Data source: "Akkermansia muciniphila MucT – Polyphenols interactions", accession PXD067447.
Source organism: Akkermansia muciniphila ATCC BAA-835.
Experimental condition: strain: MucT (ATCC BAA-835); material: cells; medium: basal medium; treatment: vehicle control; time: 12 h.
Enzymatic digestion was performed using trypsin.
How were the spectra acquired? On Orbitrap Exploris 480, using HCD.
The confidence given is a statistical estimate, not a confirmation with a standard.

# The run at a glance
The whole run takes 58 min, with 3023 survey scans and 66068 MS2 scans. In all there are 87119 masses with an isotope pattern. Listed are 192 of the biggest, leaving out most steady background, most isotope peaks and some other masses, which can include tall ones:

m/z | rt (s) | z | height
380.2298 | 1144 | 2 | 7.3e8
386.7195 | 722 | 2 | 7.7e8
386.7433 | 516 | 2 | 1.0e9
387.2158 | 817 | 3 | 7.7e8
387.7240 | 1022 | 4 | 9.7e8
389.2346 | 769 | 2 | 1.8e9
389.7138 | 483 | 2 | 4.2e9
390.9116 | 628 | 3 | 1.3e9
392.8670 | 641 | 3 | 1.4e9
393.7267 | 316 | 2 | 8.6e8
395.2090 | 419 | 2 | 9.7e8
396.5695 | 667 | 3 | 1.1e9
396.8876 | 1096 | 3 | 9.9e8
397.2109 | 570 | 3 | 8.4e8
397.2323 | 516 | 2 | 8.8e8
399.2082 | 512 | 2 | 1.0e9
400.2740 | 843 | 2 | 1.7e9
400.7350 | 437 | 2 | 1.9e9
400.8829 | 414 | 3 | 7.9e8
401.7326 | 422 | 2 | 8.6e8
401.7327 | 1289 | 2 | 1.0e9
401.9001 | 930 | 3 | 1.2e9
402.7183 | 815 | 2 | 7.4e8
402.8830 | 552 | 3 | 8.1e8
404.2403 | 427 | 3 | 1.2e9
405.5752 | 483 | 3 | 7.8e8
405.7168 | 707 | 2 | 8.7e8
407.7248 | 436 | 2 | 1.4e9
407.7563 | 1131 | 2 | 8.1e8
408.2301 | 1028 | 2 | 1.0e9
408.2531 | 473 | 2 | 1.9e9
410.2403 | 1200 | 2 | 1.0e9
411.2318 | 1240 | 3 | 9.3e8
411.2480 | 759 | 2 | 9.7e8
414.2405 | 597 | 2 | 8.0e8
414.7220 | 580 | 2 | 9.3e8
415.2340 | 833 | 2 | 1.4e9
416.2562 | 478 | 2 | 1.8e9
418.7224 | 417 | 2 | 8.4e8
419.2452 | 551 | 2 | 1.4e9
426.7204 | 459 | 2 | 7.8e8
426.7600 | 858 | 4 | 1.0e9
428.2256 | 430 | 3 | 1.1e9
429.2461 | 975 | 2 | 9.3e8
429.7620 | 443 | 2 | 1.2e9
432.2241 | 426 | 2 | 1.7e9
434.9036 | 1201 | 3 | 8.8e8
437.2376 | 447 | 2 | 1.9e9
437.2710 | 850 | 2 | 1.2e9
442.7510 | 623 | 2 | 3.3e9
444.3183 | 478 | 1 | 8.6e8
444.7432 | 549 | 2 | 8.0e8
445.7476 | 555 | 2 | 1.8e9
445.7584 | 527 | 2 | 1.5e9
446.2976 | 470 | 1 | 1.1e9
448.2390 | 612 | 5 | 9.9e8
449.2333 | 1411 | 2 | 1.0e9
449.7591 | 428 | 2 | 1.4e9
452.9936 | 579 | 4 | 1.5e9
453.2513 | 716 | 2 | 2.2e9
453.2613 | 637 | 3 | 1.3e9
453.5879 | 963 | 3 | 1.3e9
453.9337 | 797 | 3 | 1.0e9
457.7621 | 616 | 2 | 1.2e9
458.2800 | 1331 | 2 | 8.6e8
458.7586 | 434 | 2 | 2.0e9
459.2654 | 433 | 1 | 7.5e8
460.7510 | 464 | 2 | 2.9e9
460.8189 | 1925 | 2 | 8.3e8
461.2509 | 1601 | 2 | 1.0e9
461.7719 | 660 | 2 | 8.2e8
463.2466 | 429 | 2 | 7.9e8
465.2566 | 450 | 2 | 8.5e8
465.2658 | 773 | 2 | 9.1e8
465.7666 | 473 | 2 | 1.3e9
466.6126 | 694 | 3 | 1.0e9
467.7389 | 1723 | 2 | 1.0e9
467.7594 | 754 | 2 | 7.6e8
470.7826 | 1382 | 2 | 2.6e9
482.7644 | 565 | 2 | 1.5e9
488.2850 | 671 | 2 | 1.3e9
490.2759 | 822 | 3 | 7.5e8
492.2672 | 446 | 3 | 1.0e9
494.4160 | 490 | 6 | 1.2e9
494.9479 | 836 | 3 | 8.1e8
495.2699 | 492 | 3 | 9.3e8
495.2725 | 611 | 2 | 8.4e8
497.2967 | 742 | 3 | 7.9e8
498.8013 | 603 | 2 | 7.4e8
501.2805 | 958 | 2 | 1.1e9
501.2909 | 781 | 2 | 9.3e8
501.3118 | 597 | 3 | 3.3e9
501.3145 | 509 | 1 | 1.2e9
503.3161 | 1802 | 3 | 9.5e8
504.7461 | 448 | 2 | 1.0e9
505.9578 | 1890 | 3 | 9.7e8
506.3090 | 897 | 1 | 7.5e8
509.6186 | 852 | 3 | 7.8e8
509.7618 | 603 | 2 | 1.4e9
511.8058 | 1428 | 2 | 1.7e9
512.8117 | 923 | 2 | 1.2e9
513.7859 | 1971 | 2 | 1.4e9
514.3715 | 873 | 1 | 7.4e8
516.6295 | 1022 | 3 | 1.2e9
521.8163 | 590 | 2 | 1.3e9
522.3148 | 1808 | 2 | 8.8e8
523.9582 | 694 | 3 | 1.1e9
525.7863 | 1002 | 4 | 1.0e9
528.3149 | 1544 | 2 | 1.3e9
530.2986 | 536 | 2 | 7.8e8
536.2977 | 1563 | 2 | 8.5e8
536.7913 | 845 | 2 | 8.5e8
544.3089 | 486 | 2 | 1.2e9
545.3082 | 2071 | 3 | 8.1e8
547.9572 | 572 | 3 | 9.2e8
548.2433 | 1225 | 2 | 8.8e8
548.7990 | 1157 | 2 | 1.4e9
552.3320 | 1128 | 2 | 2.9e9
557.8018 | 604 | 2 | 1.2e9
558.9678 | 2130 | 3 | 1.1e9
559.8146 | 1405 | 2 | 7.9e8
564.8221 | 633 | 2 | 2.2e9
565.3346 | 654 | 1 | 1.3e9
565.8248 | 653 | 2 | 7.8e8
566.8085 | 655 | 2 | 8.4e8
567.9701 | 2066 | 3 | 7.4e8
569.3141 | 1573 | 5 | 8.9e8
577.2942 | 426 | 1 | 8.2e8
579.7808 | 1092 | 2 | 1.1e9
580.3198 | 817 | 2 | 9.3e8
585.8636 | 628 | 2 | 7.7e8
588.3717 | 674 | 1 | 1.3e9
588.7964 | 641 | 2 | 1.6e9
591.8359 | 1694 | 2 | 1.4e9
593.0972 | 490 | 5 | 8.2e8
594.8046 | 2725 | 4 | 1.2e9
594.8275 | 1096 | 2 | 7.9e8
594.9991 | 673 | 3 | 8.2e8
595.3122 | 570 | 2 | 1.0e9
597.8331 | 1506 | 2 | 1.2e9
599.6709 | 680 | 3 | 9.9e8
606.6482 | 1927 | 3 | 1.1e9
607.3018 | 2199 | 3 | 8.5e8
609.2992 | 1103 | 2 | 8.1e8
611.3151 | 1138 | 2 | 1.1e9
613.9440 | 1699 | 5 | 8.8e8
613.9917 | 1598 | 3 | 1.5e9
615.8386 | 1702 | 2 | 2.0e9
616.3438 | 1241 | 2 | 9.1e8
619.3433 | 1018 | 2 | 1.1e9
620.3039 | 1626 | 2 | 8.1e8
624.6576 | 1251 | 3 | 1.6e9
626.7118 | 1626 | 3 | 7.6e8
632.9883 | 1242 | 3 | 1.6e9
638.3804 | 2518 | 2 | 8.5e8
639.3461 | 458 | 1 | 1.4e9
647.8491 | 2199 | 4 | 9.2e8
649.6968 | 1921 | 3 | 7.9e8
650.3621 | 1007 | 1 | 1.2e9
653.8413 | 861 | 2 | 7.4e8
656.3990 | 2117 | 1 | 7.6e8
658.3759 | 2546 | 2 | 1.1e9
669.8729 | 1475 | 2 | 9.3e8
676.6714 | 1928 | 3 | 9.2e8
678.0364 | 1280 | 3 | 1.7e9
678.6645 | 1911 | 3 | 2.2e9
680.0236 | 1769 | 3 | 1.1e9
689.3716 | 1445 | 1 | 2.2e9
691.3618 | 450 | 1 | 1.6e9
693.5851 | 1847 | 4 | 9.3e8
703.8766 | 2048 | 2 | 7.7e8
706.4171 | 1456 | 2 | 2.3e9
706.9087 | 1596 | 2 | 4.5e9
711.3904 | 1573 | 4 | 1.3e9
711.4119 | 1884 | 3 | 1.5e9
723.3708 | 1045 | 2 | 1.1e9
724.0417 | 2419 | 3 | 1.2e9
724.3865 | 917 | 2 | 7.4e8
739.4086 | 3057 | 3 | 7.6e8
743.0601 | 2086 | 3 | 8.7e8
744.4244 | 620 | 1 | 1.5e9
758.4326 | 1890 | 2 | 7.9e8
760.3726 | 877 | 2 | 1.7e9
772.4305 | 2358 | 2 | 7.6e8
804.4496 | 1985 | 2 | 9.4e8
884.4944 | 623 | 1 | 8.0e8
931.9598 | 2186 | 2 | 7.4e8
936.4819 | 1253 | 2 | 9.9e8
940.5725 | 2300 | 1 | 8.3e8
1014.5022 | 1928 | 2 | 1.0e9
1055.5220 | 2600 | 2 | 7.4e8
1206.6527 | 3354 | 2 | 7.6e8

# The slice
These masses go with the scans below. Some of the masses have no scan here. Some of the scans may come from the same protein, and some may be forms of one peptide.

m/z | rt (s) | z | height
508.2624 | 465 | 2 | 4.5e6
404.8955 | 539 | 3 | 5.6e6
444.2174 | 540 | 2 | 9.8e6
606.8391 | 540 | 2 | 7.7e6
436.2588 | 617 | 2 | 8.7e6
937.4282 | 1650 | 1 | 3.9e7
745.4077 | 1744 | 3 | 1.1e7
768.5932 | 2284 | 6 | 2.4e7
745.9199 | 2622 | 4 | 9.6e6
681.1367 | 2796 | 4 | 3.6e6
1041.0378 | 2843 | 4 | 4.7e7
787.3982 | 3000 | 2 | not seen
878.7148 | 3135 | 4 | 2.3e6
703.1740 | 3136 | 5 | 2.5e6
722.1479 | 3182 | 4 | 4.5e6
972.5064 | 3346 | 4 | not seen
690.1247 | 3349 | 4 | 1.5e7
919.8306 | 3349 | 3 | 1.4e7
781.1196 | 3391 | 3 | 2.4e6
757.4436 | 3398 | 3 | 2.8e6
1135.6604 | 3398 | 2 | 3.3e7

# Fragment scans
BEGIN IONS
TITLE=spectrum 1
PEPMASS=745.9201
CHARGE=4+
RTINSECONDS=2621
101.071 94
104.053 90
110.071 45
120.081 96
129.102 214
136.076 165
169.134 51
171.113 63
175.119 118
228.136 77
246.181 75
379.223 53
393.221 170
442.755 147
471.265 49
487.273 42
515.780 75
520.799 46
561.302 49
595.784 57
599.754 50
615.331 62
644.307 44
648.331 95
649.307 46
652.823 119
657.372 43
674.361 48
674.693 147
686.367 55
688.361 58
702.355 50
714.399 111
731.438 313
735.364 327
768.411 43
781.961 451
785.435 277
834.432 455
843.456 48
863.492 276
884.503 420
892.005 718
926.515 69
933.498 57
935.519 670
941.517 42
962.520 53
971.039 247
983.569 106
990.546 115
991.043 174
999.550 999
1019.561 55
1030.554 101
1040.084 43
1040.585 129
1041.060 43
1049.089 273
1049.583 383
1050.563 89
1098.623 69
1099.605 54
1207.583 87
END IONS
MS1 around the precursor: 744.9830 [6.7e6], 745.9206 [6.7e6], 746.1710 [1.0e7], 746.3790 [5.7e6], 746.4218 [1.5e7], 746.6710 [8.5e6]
Best match: MKQVQVAVVGASGYTGQELLRILLNHR
Chance of being right: 99%
Source protein: N-acetyl-gamma-glutamyl-phosphate reductase (argC, B2UKZ6)
Explained peaks:
mz,ion
175.119,y1 +R
731.438,y12²⁺
781.961,y13²⁺ +T
863.492,y14²⁺ +Y
892.005,y15²⁺ +G
935.519,y16²⁺ +S
971.039,y17²⁺ +A
999.550,y18²⁺ +G
1049.089,y19²⁺ +V
1098.623,y20²⁺ +V
487.273,b4
615.331,b5 +Q
714.399,b6 +V
785.435,b7 +A
393.221,b7²⁺
884.503,b8 +V
442.755,b8²⁺
983.569,b9 +V
1040.585,b10 +G
520.799,b10²⁺
1030.554,b20²⁺
926.515,y16-H2O²⁺
962.520,y17-NH3²⁺
990.546,y18-H2O²⁺
991.043,y18-NH3²⁺
1040.084,y19-H2O²⁺
768.411,b7-NH3
1099.605,b21-H2O²⁺
171.113,internal VA
228.136,internal QV
101.071,imm. Q
104.053,imm. M
110.071,imm. H
136.076,imm. Y
1049.583,y19²⁺ M+1
Looks chimeric with: MPDVVKFFENPVVSSAVESR, charge 3, m/z 746.38; its peaks: y5 561.302, y6 648.331, y7 735.364, y8 834.432, y9 933.498, b10 1207.583

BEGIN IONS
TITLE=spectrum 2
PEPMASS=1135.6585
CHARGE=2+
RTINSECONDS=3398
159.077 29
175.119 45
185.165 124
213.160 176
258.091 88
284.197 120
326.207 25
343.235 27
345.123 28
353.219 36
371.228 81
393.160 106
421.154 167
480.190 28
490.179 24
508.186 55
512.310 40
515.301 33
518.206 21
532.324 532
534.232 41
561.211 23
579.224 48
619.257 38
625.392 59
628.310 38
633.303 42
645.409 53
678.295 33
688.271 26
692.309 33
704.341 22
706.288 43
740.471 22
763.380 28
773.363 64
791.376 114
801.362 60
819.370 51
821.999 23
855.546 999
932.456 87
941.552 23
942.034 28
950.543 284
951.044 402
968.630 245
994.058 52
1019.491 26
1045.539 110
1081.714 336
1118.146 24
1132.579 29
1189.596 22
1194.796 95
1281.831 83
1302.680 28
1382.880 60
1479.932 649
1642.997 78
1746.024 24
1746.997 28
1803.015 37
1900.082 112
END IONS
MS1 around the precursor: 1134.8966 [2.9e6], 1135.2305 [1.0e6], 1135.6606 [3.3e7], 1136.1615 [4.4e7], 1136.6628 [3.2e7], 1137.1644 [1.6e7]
Best match: IVASPGCYPTSILLPLIPLFR
Chance of being right: 99%
Source protein: N-acetyl-gamma-glutamyl-phosphate reductase (argC, B2UKZ6)
Explained peaks:
mz,ion
175.119,y1 +R
532.324,y4 +PLF
645.409,y5 +I
855.546,y7 +PL
968.630,y8 +L
1081.714,y9 +L
1194.796,y10 +I
1281.831,y11 +S
1382.880,y12 +T
1479.932,y13 +P
740.471,y13²⁺
1642.997,y14 +Y
821.999,y14²⁺
1803.015,y16 +GC
1900.082,y17 +P
950.543,y17²⁺
994.058,y18²⁺ +S
213.160,b2 +IV
284.197,b3 +A
371.228,b4 +S
628.310,b7 +PGC
791.376,b8 +Y
1189.596,b12
1302.680,b13 +L
515.301,y4-NH3
942.034,y17-NH3²⁺
353.219,b4-H2O
773.363,b8-H2O
185.165,a2
343.235,a4
763.380,a8
159.077,internal AS
258.091,internal PGC
345.123,internal SPGC
421.154,internal PGCY
512.310,internal PTSIL
518.206,internal PGCYP
619.257,internal PGCYPT
625.392,internal PTSILL
951.044,y17²⁺ M+1

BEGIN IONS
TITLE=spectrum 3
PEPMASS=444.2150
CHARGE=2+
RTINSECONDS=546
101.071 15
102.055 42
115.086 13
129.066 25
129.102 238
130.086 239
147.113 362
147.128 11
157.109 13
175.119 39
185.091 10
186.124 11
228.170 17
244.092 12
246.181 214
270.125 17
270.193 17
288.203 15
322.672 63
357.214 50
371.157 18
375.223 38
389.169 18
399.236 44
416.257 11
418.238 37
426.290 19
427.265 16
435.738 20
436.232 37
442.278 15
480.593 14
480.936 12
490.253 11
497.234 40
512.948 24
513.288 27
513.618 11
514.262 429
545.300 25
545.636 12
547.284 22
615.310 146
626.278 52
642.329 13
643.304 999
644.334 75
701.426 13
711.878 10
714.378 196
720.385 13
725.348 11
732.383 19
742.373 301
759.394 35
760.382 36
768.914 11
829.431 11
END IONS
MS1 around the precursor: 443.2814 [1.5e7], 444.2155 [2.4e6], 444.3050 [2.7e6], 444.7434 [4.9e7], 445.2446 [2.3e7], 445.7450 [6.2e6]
Best match: GADPESVGR
Chance of being right: 90%
Source protein: N-acetyl-gamma-glutamyl-phosphate reductase (argC, B2UKZ6)
Explained peaks:
mz,ion
175.119,y1 +R
418.238,y4 +SVG
547.284,y5 +E
644.334,y6 +P
322.672,y6²⁺
129.066,b2 +GA
244.092,b3 +D
157.109,y1-H2O
101.071,a2
102.055,imm. E

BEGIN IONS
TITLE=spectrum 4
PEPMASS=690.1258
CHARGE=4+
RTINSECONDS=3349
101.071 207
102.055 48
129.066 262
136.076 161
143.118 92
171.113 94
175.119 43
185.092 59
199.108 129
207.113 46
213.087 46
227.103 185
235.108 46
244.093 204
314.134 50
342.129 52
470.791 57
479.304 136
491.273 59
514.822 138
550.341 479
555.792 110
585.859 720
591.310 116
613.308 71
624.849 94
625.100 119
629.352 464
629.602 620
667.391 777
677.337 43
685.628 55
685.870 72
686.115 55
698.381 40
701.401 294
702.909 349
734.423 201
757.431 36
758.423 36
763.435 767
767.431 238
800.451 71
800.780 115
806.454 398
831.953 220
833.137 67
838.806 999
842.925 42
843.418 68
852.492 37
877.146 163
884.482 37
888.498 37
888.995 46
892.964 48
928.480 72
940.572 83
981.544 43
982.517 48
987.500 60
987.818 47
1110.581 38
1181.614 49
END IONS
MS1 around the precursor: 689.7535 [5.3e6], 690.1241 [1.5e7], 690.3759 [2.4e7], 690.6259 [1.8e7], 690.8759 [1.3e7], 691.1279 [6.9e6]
Against scan 3, this peptide measures about 1870.06 Da heavier. The peaks in common include that scan's b2, b3 and y1.
Best match: GADPESVGRLLEEAYAAAPFVRLLGR
Chance of being right: 99%
Source protein: N-acetyl-gamma-glutamyl-phosphate reductase (argC, B2UKZ6)
Explained peaks:
mz,ion
175.119,y1 +R
479.304,y8²⁺
514.822,y9²⁺ +A
550.341,y10²⁺ +A
585.859,y11²⁺ +A
667.391,y12²⁺ +Y
702.909,y13²⁺ +A
767.431,y14²⁺ +E
831.953,y15²⁺ +E
888.498,y16²⁺ +L
701.401,y19³⁺ +GRL
734.423,y20³⁺ +V
763.435,y21³⁺ +S
806.454,y22³⁺ +E
838.806,y23³⁺ +P
629.352,y23⁴⁺
877.146,y24³⁺ +D
129.066,b2 +GA
244.093,b3 +D
677.337,b13²⁺
940.572,y8-NH3
470.791,y8-NH3²⁺
758.423,y14-H2O²⁺
101.071,a2
685.870,precursor-NH3⁴⁺
143.118,internal LG-CO
171.113,internal LG
185.092,internal DP-CO
199.108,internal PE-CO
207.113,internal AY-CO
213.087,internal DP
227.103,internal PE
235.108,internal AY
314.134,internal PES
342.129,internal DPE
102.055,imm. E
136.076,imm. Y
629.602,y23⁴⁺ M+1
686.115,precursor-NH3⁴⁺ M+1
888.995,y16²⁺ M+1

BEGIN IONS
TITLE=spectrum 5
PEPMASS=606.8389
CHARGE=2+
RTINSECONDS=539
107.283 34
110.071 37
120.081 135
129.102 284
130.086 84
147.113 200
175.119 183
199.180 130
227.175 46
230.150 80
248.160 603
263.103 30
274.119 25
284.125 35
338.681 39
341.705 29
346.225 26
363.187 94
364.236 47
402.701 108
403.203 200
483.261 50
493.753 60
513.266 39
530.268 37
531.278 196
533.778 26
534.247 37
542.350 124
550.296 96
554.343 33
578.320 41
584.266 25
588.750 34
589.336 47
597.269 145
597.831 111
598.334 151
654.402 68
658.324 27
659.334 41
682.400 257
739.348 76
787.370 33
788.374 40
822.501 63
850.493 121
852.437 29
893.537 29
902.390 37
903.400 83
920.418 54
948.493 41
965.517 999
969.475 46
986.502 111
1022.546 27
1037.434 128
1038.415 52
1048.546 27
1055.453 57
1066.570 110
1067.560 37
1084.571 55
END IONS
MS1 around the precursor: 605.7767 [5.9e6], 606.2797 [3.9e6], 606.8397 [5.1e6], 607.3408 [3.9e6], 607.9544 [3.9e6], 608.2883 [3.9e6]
Best match: LLGRNQPADTK
Chance of being right: 99%
Source protein: N-acetyl-gamma-glutamyl-phosphate reductase (argC, B2UKZ6)
Explained peaks:
mz,ion
147.113,y1 +K
248.160,y2 +T
363.187,y3 +D
531.278,y5 +PA
659.334,y6 +Q
986.502,y9 +GRN
493.753,y9²⁺
550.296,y10²⁺ +L
227.175,b2 +LL
554.343,b5 +GRN
682.400,b6 +Q
341.705,b6²⁺
850.493,b8 +PA
965.517,b9 +D
483.261,b9²⁺
1066.570,b10 +T
129.102,y1-H2O
130.086,y1-NH3
230.150,y2-H2O
513.266,y5-H2O
969.475,y9-NH3
948.493,b9-NH3
1048.546,b10-H2O
199.180,a2
654.402,a6
597.831,precursor-H2O²⁺
284.125,internal PAD
598.334,precursor-H2O²⁺ M+1

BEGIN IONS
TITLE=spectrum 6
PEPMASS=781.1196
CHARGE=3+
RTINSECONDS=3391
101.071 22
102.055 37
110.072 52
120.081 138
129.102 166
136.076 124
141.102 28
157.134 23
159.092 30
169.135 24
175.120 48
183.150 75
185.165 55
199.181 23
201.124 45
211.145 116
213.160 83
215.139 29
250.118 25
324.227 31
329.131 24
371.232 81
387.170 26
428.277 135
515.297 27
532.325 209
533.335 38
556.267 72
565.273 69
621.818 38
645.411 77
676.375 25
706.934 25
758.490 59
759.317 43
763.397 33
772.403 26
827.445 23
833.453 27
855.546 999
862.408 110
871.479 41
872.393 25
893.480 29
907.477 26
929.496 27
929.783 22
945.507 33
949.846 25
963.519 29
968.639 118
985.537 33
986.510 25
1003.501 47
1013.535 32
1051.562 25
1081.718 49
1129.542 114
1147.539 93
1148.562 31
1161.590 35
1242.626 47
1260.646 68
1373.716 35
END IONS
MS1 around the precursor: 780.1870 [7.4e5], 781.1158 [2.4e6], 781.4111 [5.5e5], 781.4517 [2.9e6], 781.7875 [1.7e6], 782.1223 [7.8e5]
Against scan 2, this peptide measures about 71.03 Da heavier. Shared peaks include scan 2's b2, b4, y1, y4, y5, y7, y8 and y9. Shifted by that mass: scan 2's b8 to 862.408, b12 to 1260.646, b13 to 1373.716.
Best match: IVASPGC[Propionamide]YPTSILLPLIPLFR
Chance of being right: 70%
Source protein: N-acetyl-gamma-glutamyl-phosphate reductase (argC, B2UKZ6), if the peptide is right
Explained peaks:
mz,ion
175.120,y1 +R
532.325,y4 +PLF
645.411,y5 +I
758.490,y6 +L
855.546,y7 +P
428.277,y7²⁺
968.639,y8 +L
1081.718,y9 +L
213.160,b2 +IV
371.232,b4 +AS
862.408,b8
1147.539,b11 +PTS
1260.646,b12 +I
1373.716,b13 +L
515.297,y4-NH3
1129.542,b11-H2O
1242.626,b12-H2O
185.165,a2
183.150,internal LP-CO
201.124,internal SI
211.145,internal LP
324.227,internal LLP
329.131,internal PGC[Propionamide]
120.081,imm. F
136.076,imm. Y

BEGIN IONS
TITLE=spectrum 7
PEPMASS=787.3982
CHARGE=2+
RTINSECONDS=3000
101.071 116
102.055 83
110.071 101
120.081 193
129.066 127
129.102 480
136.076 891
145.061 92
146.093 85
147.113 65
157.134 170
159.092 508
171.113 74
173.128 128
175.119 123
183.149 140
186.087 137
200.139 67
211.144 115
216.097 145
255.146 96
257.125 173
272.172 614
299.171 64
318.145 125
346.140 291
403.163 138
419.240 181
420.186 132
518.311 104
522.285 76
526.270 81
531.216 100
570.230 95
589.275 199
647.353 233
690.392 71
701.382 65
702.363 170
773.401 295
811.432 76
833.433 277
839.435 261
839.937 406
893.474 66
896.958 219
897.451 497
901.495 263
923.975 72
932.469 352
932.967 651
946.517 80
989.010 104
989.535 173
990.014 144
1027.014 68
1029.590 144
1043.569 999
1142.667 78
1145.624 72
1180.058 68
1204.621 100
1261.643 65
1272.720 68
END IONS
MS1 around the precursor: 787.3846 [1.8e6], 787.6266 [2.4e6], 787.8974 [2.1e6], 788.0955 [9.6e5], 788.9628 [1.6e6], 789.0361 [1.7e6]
Best match: [Gln->pyro-Glu]-QYAGQPLWEVFPR
Chance of being right: 99%
Source protein: N-acetyl-gamma-glutamyl-phosphate reductase (argC, B2UKZ6)
Explained peaks:
mz,ion
175.119,y1 +R
272.172,y2 +P
419.240,y3 +F
518.311,y4 +V
647.353,y5 +E
833.433,y6 +W
946.517,y7 +L
1043.569,y8 +P
522.285,y8²⁺
346.140,b3 +[Gln->pyro-Glu]-QYA
403.163,b4 +G
531.216,b5 +Q
255.146,y2-NH3
318.145,a3
129.066,internal AG
183.149,internal PL-CO
186.087,internal GQ
211.144,internal PL
257.125,internal AGQ
420.186,internal YAGQ
526.270,internal PLWE
101.071,imm. Q
102.055,imm. E
120.081,imm. F
136.076,imm. Y
159.092,imm. W
Looks chimeric with: EGWNTSIDCYLADGGYEELKKALGMEPR, charge 4, m/z 787.13; its peaks: y5 589.275, y6 702.363, y7 773.401, y8 901.495, y9 1029.590, y10 1142.667

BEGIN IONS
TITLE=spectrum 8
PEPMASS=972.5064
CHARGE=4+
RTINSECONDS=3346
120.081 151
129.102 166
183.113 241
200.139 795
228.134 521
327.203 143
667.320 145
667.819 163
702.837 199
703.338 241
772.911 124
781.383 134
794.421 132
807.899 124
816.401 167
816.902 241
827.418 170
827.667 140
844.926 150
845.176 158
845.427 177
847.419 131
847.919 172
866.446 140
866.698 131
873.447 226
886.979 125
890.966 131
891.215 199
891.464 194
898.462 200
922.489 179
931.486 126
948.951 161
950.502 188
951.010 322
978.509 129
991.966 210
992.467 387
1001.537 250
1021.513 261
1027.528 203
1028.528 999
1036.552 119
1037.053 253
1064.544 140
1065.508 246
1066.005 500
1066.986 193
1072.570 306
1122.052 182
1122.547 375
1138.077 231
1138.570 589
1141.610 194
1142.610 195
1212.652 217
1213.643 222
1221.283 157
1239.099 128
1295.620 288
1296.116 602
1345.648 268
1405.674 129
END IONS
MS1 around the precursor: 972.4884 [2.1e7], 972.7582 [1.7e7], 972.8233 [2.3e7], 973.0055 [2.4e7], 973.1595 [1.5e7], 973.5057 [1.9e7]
Best match: QVPGSGLKFTDSDVEAIAATGAEVAFLALPHGVAASYAR
Chance of being right: 60%
Source protein: N-acetyl-gamma-glutamyl-phosphate reductase (argC, B2UKZ6), if the peptide is right
Explained peaks:
mz,ion
794.421,y8
1028.528,y10 +PH
1141.610,y11 +L
1212.652,y12 +A
950.502,y19²⁺
1036.552,y21²⁺ +AT
891.464,y36⁴⁺
228.134,b2 +QV
816.401,b16²⁺
200.139,a2
327.203,internal AIAA
120.081,imm. F
816.902,b16²⁺ M+1
951.010,y19²⁺ M+1
1037.053,y21²⁺ M+1
1142.610,y11 M+1

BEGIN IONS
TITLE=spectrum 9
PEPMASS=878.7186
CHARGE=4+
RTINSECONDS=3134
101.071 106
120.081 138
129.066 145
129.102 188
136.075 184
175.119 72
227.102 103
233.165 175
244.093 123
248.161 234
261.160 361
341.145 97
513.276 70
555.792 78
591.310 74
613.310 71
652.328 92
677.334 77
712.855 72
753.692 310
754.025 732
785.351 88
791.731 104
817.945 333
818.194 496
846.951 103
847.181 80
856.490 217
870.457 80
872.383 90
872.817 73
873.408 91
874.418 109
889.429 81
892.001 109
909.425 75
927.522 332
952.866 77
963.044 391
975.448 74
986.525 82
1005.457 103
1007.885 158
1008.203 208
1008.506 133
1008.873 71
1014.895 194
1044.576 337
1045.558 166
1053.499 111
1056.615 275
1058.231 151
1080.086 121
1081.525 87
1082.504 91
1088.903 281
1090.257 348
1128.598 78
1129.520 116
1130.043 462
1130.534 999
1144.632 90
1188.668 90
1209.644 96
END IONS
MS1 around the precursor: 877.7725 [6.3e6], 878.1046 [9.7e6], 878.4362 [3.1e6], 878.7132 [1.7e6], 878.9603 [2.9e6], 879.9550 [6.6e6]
Against scan 4, this peptide measures about 754.37 Da heavier. Shared peaks include scan 4's b2, b3 and b13²⁺. Shifted by that mass, divided by the ion's charge: scan 4's y8²⁺ to 856.490 (y15²⁺ here), y9²⁺ to 892.001 (y16²⁺ here), y10²⁺ to 927.522 (y17²⁺ here), y11²⁺ to 963.044 (y18²⁺ here), y12²⁺ to 1044.576 (y19²⁺ here).
Best match: GADPESVGRLLEEAYAAAPFVRLLGRNQPADTK
Chance of being right: 90%
Source protein: N-acetyl-gamma-glutamyl-phosphate reductase (argC, B2UKZ6)
Explained peaks:
mz,ion
248.161,y2 +TK
856.490,y15²⁺
892.001,y16²⁺ +A
927.522,y17²⁺ +A
963.044,y18²⁺ +A
1044.576,y19²⁺ +Y
1080.086,y20²⁺ +A
1144.632,y21²⁺ +E
952.866,y26³⁺
1014.895,y28³⁺ +SV
1090.257,y30³⁺ +PE
817.945,y30⁴⁺
1128.598,y31³⁺ +D
129.066,b2 +GA
244.093,b3 +D
341.145,b4 +P
677.334,b13²⁺
712.855,b14²⁺ +A
1088.903,b31³⁺
129.102,y1-H2O
513.276,y5-H2O
101.071,a2
120.081,imm. F
136.075,imm. Y
818.194,y30⁴⁺ M+1

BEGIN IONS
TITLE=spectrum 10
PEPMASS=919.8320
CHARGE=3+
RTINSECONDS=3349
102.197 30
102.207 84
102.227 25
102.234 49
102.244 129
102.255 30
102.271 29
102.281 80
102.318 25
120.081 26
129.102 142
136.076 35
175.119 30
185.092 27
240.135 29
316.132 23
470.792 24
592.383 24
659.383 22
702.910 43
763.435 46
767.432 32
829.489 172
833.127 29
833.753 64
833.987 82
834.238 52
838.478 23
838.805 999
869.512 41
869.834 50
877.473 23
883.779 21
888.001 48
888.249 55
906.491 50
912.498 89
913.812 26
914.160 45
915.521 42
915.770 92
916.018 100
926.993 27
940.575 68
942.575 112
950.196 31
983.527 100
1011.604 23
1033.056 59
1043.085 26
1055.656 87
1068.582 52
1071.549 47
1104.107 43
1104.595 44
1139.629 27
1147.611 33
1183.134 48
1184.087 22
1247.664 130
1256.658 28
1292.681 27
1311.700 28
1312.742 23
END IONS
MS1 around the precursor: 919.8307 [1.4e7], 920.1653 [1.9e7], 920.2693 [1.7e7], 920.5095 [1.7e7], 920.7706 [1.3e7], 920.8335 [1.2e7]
Same neutral mass as scan 4, in a different charge state and at about the same time. Shared peaks include that scan's y1, y13²⁺ and y14²⁺.
Best match: GADPESVGRLLEEAYAAAPFVRLLGR
Chance of being right: 60%
Source protein: N-acetyl-gamma-glutamyl-phosphate reductase (argC, B2UKZ6), if the peptide is right
Explained peaks:
mz,ion
175.119,y1 +R
702.910,y13²⁺
767.432,y14²⁺ +E
940.575,y8-NH3
470.792,y8-NH3²⁺
1011.604,y9-NH3
1043.085,y19-NH3²⁺
913.812,precursor-H2O³⁺
914.160,precursor-NH3³⁺
120.081,imm. F
136.076,imm. Y

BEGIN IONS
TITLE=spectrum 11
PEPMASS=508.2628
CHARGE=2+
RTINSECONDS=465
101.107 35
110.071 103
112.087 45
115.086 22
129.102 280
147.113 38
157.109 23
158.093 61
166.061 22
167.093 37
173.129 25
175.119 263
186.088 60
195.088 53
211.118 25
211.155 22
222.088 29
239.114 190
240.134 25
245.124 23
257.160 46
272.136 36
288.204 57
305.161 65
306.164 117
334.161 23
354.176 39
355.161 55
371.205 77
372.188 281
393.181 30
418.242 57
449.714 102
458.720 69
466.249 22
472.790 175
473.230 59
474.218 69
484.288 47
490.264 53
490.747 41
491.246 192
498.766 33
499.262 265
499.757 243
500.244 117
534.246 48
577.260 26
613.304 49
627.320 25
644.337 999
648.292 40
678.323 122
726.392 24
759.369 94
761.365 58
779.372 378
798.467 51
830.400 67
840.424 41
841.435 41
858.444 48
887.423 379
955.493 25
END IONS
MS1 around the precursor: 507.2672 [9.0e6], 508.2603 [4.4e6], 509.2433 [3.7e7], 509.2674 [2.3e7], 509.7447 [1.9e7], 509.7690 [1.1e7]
Relative to scan 3, this peptide measures about 128.10 Da heavier. Recurring here: that scan's y1, y4 and y6. Moved by the same mass: that scan's b2 to 257.160 (b3 here), b3 to 372.188 (b4 here).
Best match: KGADPESVGR
Chance of being right: 99%
Source protein: N-acetyl-gamma-glutamyl-phosphate reductase (argC, B2UKZ6)
Explained peaks:
mz,ion
175.119,y1 +R
418.242,y4 +SVG
644.337,y6 +PE
759.369,y7 +D
830.400,y8 +A
887.423,y9 +G
257.160,b3 +KGA
372.188,b4 +D
157.109,y1-H2O
158.093,y1-NH3
240.134,b3-NH3
354.176,b4-H2O
355.161,b4-NH3
101.107,a1
499.262,precursor-H2O²⁺
112.087,imm. R-NH3

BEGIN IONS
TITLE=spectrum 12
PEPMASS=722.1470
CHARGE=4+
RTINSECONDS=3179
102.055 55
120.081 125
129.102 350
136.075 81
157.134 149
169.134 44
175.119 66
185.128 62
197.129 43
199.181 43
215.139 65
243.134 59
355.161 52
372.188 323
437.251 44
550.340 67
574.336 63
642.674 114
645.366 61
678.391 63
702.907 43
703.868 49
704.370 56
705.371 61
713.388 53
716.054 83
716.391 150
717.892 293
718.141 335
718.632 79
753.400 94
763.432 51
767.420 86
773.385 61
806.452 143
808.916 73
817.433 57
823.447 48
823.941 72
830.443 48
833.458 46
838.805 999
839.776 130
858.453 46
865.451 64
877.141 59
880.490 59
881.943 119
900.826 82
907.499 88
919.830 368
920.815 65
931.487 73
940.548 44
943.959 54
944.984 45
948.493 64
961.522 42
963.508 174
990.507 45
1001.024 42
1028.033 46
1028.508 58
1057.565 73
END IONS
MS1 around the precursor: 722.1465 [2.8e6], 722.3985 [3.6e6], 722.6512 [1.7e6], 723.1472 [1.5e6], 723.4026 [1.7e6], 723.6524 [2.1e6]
Relative to scan 4, this peptide measures about 128.08 Da heavier. The peaks in common include that scan's y1, y10²⁺, y13²⁺, y14²⁺, y21³⁺, y22³⁺, y23³⁺ and y24³⁺. Shifted by that mass: scan 4's b3 to 372.188 (b4 here).
Best match: KGADPESVGRLLEEAYAAAPFVRLLGR
Chance of being right: 90%
Source protein: N-acetyl-gamma-glutamyl-phosphate reductase (argC, B2UKZ6)
Explained peaks:
mz,ion
175.119,y1 +R
550.340,y10²⁺
702.907,y13²⁺ +AYA
767.420,y14²⁺ +E
763.432,y21³⁺
806.452,y22³⁺ +E
838.805,y23³⁺ +P
877.141,y24³⁺ +D
900.826,y25³⁺ +A
919.830,y26³⁺ +G
372.188,b4
823.447,y15-NH3²⁺
120.081,b3-H2O²⁺
355.161,b4-NH3
717.892,precursor-NH3⁴⁺
215.139,internal LE-CO
243.134,internal LE
102.055,imm. E
136.075,imm. Y
718.141,precursor-NH3⁴⁺ M+1
823.941,y15-NH3²⁺ M+1

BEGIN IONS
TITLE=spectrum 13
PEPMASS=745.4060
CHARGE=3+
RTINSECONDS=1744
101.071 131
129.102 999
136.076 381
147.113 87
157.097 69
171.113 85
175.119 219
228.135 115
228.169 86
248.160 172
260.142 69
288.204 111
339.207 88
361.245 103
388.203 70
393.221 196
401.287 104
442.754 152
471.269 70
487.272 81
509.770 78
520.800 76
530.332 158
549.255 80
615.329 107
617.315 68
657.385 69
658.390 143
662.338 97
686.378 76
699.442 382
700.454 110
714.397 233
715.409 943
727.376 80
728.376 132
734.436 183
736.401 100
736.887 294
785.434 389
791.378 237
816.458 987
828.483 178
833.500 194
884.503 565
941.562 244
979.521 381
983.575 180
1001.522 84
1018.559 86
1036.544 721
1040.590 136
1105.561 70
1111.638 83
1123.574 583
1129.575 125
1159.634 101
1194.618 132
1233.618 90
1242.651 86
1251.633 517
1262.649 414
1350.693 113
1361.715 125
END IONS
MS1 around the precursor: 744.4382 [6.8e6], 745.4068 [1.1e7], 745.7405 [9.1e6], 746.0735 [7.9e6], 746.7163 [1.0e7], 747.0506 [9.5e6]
Against scan 1, this peptide measures about 746.46 Da lighter. Shared peaks include scan 1's b7, b7²⁺, b8, b8²⁺, b9, b10, b10²⁺ and y1.
Best match: MKQVQVAVVGASGYTGQELLR
Chance of being right: 99%
Source protein: N-acetyl-gamma-glutamyl-phosphate reductase (argC, B2UKZ6)
Explained peaks:
mz,ion
175.119,y1 +R
288.204,y2 +L
401.287,y3 +L
530.332,y4 +E
658.390,y5 +Q
715.409,y6 +G
816.458,y7 +T
979.521,y8 +Y
1036.544,y9 +G
1123.574,y10 +S
1194.618,y11 +A
1251.633,y12 +G
1350.693,y13 +V
260.142,b2 +MK
388.203,b3 +Q
487.272,b4 +V
615.329,b5 +Q
714.397,b6 +V
785.434,b7 +A
393.221,b7²⁺
884.503,b8 +V
442.754,b8²⁺
983.575,b9 +V
1040.590,b10 +G
520.800,b10²⁺
1111.638,b11 +A
509.770,y9-H2O²⁺
1105.561,y10-H2O
1233.618,y12-H2O
617.315,y12-H2O²⁺
129.102,internal VG-CO
157.097,internal VG
171.113,internal VA
228.135,internal QV
101.071,imm. Q
136.076,imm. Y
Looks chimeric with: KVCSMLEPLQITK, charge 2, m/z 745.41; its peaks: y1 147.113, b2 228.169, y2 248.160, y3 361.245, b5 549.255, b6 662.338, y6 699.442, b7 791.378, y7 828.483, y8 941.562, b9 1001.522, b10 1129.575, y10 1159.634, b11 1242.651, y11 1262.649, y12 1361.715

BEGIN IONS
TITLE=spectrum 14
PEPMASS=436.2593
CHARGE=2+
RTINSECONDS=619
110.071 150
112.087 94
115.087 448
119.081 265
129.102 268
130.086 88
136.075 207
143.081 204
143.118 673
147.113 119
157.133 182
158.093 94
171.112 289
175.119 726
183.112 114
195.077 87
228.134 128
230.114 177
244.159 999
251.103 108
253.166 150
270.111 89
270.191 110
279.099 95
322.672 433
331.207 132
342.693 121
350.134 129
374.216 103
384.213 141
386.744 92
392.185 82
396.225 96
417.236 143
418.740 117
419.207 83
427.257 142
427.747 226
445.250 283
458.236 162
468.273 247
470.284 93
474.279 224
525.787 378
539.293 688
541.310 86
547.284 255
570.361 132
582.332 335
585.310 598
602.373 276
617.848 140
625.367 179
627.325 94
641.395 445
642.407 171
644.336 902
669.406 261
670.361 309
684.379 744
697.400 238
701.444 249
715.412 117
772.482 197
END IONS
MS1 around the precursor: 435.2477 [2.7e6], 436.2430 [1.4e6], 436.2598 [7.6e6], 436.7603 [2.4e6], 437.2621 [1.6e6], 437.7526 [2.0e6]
Best match: GLVDRGVR
Chance of being right: 95%
Source protein: N-acetyl-gamma-glutamyl-phosphate reductase (argC, B2UKZ6)
Explained peaks:
mz,ion
175.119,y1 +R
331.207,y3 +GV
244.159,y4²⁺ +R
171.112,b2 +GL
541.310,b5 +VDR
697.400,b7 +GV
158.093,y1-NH3
470.284,y4-NH3
585.310,y5-NH3
684.379,y6-NH3
342.693,y6-NH3²⁺
143.118,a2
669.406,a7
427.257,precursor-H2O²⁺
427.747,precursor-NH3²⁺
112.087,imm. R-NH3

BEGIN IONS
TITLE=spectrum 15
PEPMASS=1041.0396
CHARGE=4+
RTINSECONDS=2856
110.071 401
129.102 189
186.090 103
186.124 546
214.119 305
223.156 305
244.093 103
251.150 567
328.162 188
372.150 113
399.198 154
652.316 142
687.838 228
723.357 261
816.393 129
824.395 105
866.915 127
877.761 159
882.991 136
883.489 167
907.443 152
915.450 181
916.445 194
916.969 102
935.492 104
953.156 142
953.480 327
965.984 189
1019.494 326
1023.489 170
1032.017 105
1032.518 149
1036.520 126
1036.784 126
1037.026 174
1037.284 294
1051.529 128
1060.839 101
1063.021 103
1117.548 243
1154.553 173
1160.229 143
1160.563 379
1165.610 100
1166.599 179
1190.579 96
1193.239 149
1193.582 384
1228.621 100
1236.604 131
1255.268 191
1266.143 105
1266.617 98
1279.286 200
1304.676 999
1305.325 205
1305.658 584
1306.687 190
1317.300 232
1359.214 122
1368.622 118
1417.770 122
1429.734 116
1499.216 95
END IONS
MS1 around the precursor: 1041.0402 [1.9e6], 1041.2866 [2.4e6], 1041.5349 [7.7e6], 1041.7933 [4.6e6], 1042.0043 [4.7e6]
Best match: HLSEIEQELSHAAGETVVMSFTPHLIPVNTGICSTITAK
Chance of being right: 90%
Source protein: N-acetyl-gamma-glutamyl-phosphate reductase (argC, B2UKZ6)
Explained peaks:
mz,ion
723.357,y7
1304.676,y13
1417.770,y14 +I
882.991,y17²⁺ +PHL
1165.610,y22²⁺
1429.734,y28²⁺
953.480,y28³⁺
251.150,b2 +HL
652.316,b11²⁺
687.838,b12²⁺ +A
816.393,b15²⁺ +AGE
866.915,b16²⁺ +T
916.445,b17²⁺ +V
965.984,b18²⁺ +V
877.761,b24³⁺
915.450,b25³⁺ +L
953.156,b26³⁺ +I
129.102,y1-H2O
907.443,b17-H2O²⁺
1190.579,b22-NH3²⁺
223.156,a2
1036.520,precursor-H2O⁴⁺
1036.784,precursor-NH3⁴⁺
186.124,internal VN-CO
214.119,internal VN
110.071,imm. H
883.489,y17²⁺ M+1
1037.026,precursor-NH3⁴⁺ M+1
1037.284,precursor-NH3⁴⁺ M+2

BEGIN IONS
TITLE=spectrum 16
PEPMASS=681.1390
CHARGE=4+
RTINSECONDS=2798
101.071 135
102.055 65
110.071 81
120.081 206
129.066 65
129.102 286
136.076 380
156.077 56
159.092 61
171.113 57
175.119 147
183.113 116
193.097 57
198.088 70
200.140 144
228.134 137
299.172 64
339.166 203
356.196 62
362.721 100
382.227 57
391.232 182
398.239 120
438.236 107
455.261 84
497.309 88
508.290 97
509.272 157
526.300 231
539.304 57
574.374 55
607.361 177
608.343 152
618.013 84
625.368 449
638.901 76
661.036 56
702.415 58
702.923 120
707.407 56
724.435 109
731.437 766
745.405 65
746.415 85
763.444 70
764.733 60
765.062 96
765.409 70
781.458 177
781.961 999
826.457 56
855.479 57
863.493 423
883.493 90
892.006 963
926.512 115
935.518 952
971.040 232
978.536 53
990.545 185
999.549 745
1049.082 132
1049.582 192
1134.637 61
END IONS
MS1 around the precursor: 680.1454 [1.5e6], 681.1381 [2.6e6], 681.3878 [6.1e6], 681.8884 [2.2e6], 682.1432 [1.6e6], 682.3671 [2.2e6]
Relative to scan 1, this peptide measures about 259.12 Da lighter. Recurring here: that scan's y12²⁺, y13²⁺, y14²⁺, y15²⁺, y16²⁺, y17²⁺, y18²⁺ and y19²⁺. Moved by the same mass: that scan's b7 to 526.300 (b5 here), b8 to 625.368 (b6 here), b9 to 724.435 (b7 here), b10 to 781.458 (b8 here).
Best match: QVQVAVVGASGYTGQELLRILLNHR
Chance of being right: 99%
Source protein: N-acetyl-gamma-glutamyl-phosphate reductase (argC, B2UKZ6)
Explained peaks:
mz,ion
175.119,y1 +R
539.304,y4 +LNH
574.374,y9²⁺
638.901,y10²⁺ +E
702.923,y11²⁺ +Q
731.437,y12²⁺ +G
781.961,y13²⁺ +T
863.493,y14²⁺ +Y
892.006,y15²⁺ +G
935.518,y16²⁺ +S
971.040,y17²⁺ +A
999.549,y18²⁺ +G
1049.082,y19²⁺ +V
228.134,b2 +QV
356.196,b3 +Q
455.261,b4 +V
526.300,b5 +A
625.368,b6 +V
724.435,b7 +V
781.458,b8 +G
883.493,y15-NH3²⁺
926.512,y16-H2O²⁺
990.545,y18-H2O²⁺
339.166,b3-NH3
438.236,b4-NH3
508.290,b5-H2O
509.272,b5-NH3
607.361,b6-H2O
608.343,b6-NH3
707.407,b7-NH3
763.444,b8-H2O
978.536,b11-H2O
101.071,a1
200.140,a2
129.066,internal GA
171.113,internal VA
299.172,internal QVA
398.239,internal VQVA
102.055,imm. E
110.071,imm. H
136.076,imm. Y
1049.582,y19²⁺ M+1

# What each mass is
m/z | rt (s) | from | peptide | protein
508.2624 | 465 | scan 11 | KGADPESVGR | argC
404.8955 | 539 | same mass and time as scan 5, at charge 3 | LLGRNQPADTK | argC
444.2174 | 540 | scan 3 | GADPESVGR | argC
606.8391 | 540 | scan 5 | LLGRNQPADTK | argC
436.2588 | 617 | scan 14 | GLVDRGVR | argC
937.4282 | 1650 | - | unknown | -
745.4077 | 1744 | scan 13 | MKQVQVAVVGASGYTGQELLR | argC
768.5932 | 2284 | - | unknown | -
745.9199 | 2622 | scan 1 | MKQVQVAVVGASGYTGQELLRILLNHR | argC
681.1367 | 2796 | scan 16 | QVQVAVVGASGYTGQELLRILLNHR | argC
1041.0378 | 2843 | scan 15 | HLSEIEQELSHAAGETVVMSFTPHLIPVNTGICSTITAK | argC
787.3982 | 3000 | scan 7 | [Gln->pyro-Glu]-QYAGQPLWEVFPR | argC
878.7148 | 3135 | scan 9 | GADPESVGRLLEEAYAAAPFVRLLGRNQPADTK | argC
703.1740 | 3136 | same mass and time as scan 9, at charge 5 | GADPESVGRLLEEAYAAAPFVRLLGRNQPADTK | argC
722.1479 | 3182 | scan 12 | KGADPESVGRLLEEAYAAAPFVRLLGR | argC
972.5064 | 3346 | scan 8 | QVPGSGLKFTDSDVEAIAATGAEVAFLALPHGVAASYAR (uncertain) | argC, if the peptide is right
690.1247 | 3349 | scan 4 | GADPESVGRLLEEAYAAAPFVRLLGR | argC
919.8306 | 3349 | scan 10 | GADPESVGRLLEEAYAAAPFVRLLGR (uncertain) | argC, if the peptide is right
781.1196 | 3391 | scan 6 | IVASPGC[Propionamide]YPTSILLPLIPLFR (uncertain) | argC, if the peptide is right
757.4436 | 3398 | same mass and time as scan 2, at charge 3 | IVASPGCYPTSILLPLIPLFR | argC
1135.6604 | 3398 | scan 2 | IVASPGCYPTSILLPLIPLFR | argC

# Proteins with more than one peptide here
- Scans 1, 2, 3, 4, 5, 7, 9, 11, 12, 13, 14, 15 and 16: 13 peptides of N-acetyl-gamma-glutamyl-phosphate reductase (argC, B2UKZ6). These scans cover residues 1-27, 38-50, 92-99, 149-169, 216-254 and 257-290 of its 347 residues. Scans 6, 8 and 10 may belong here too.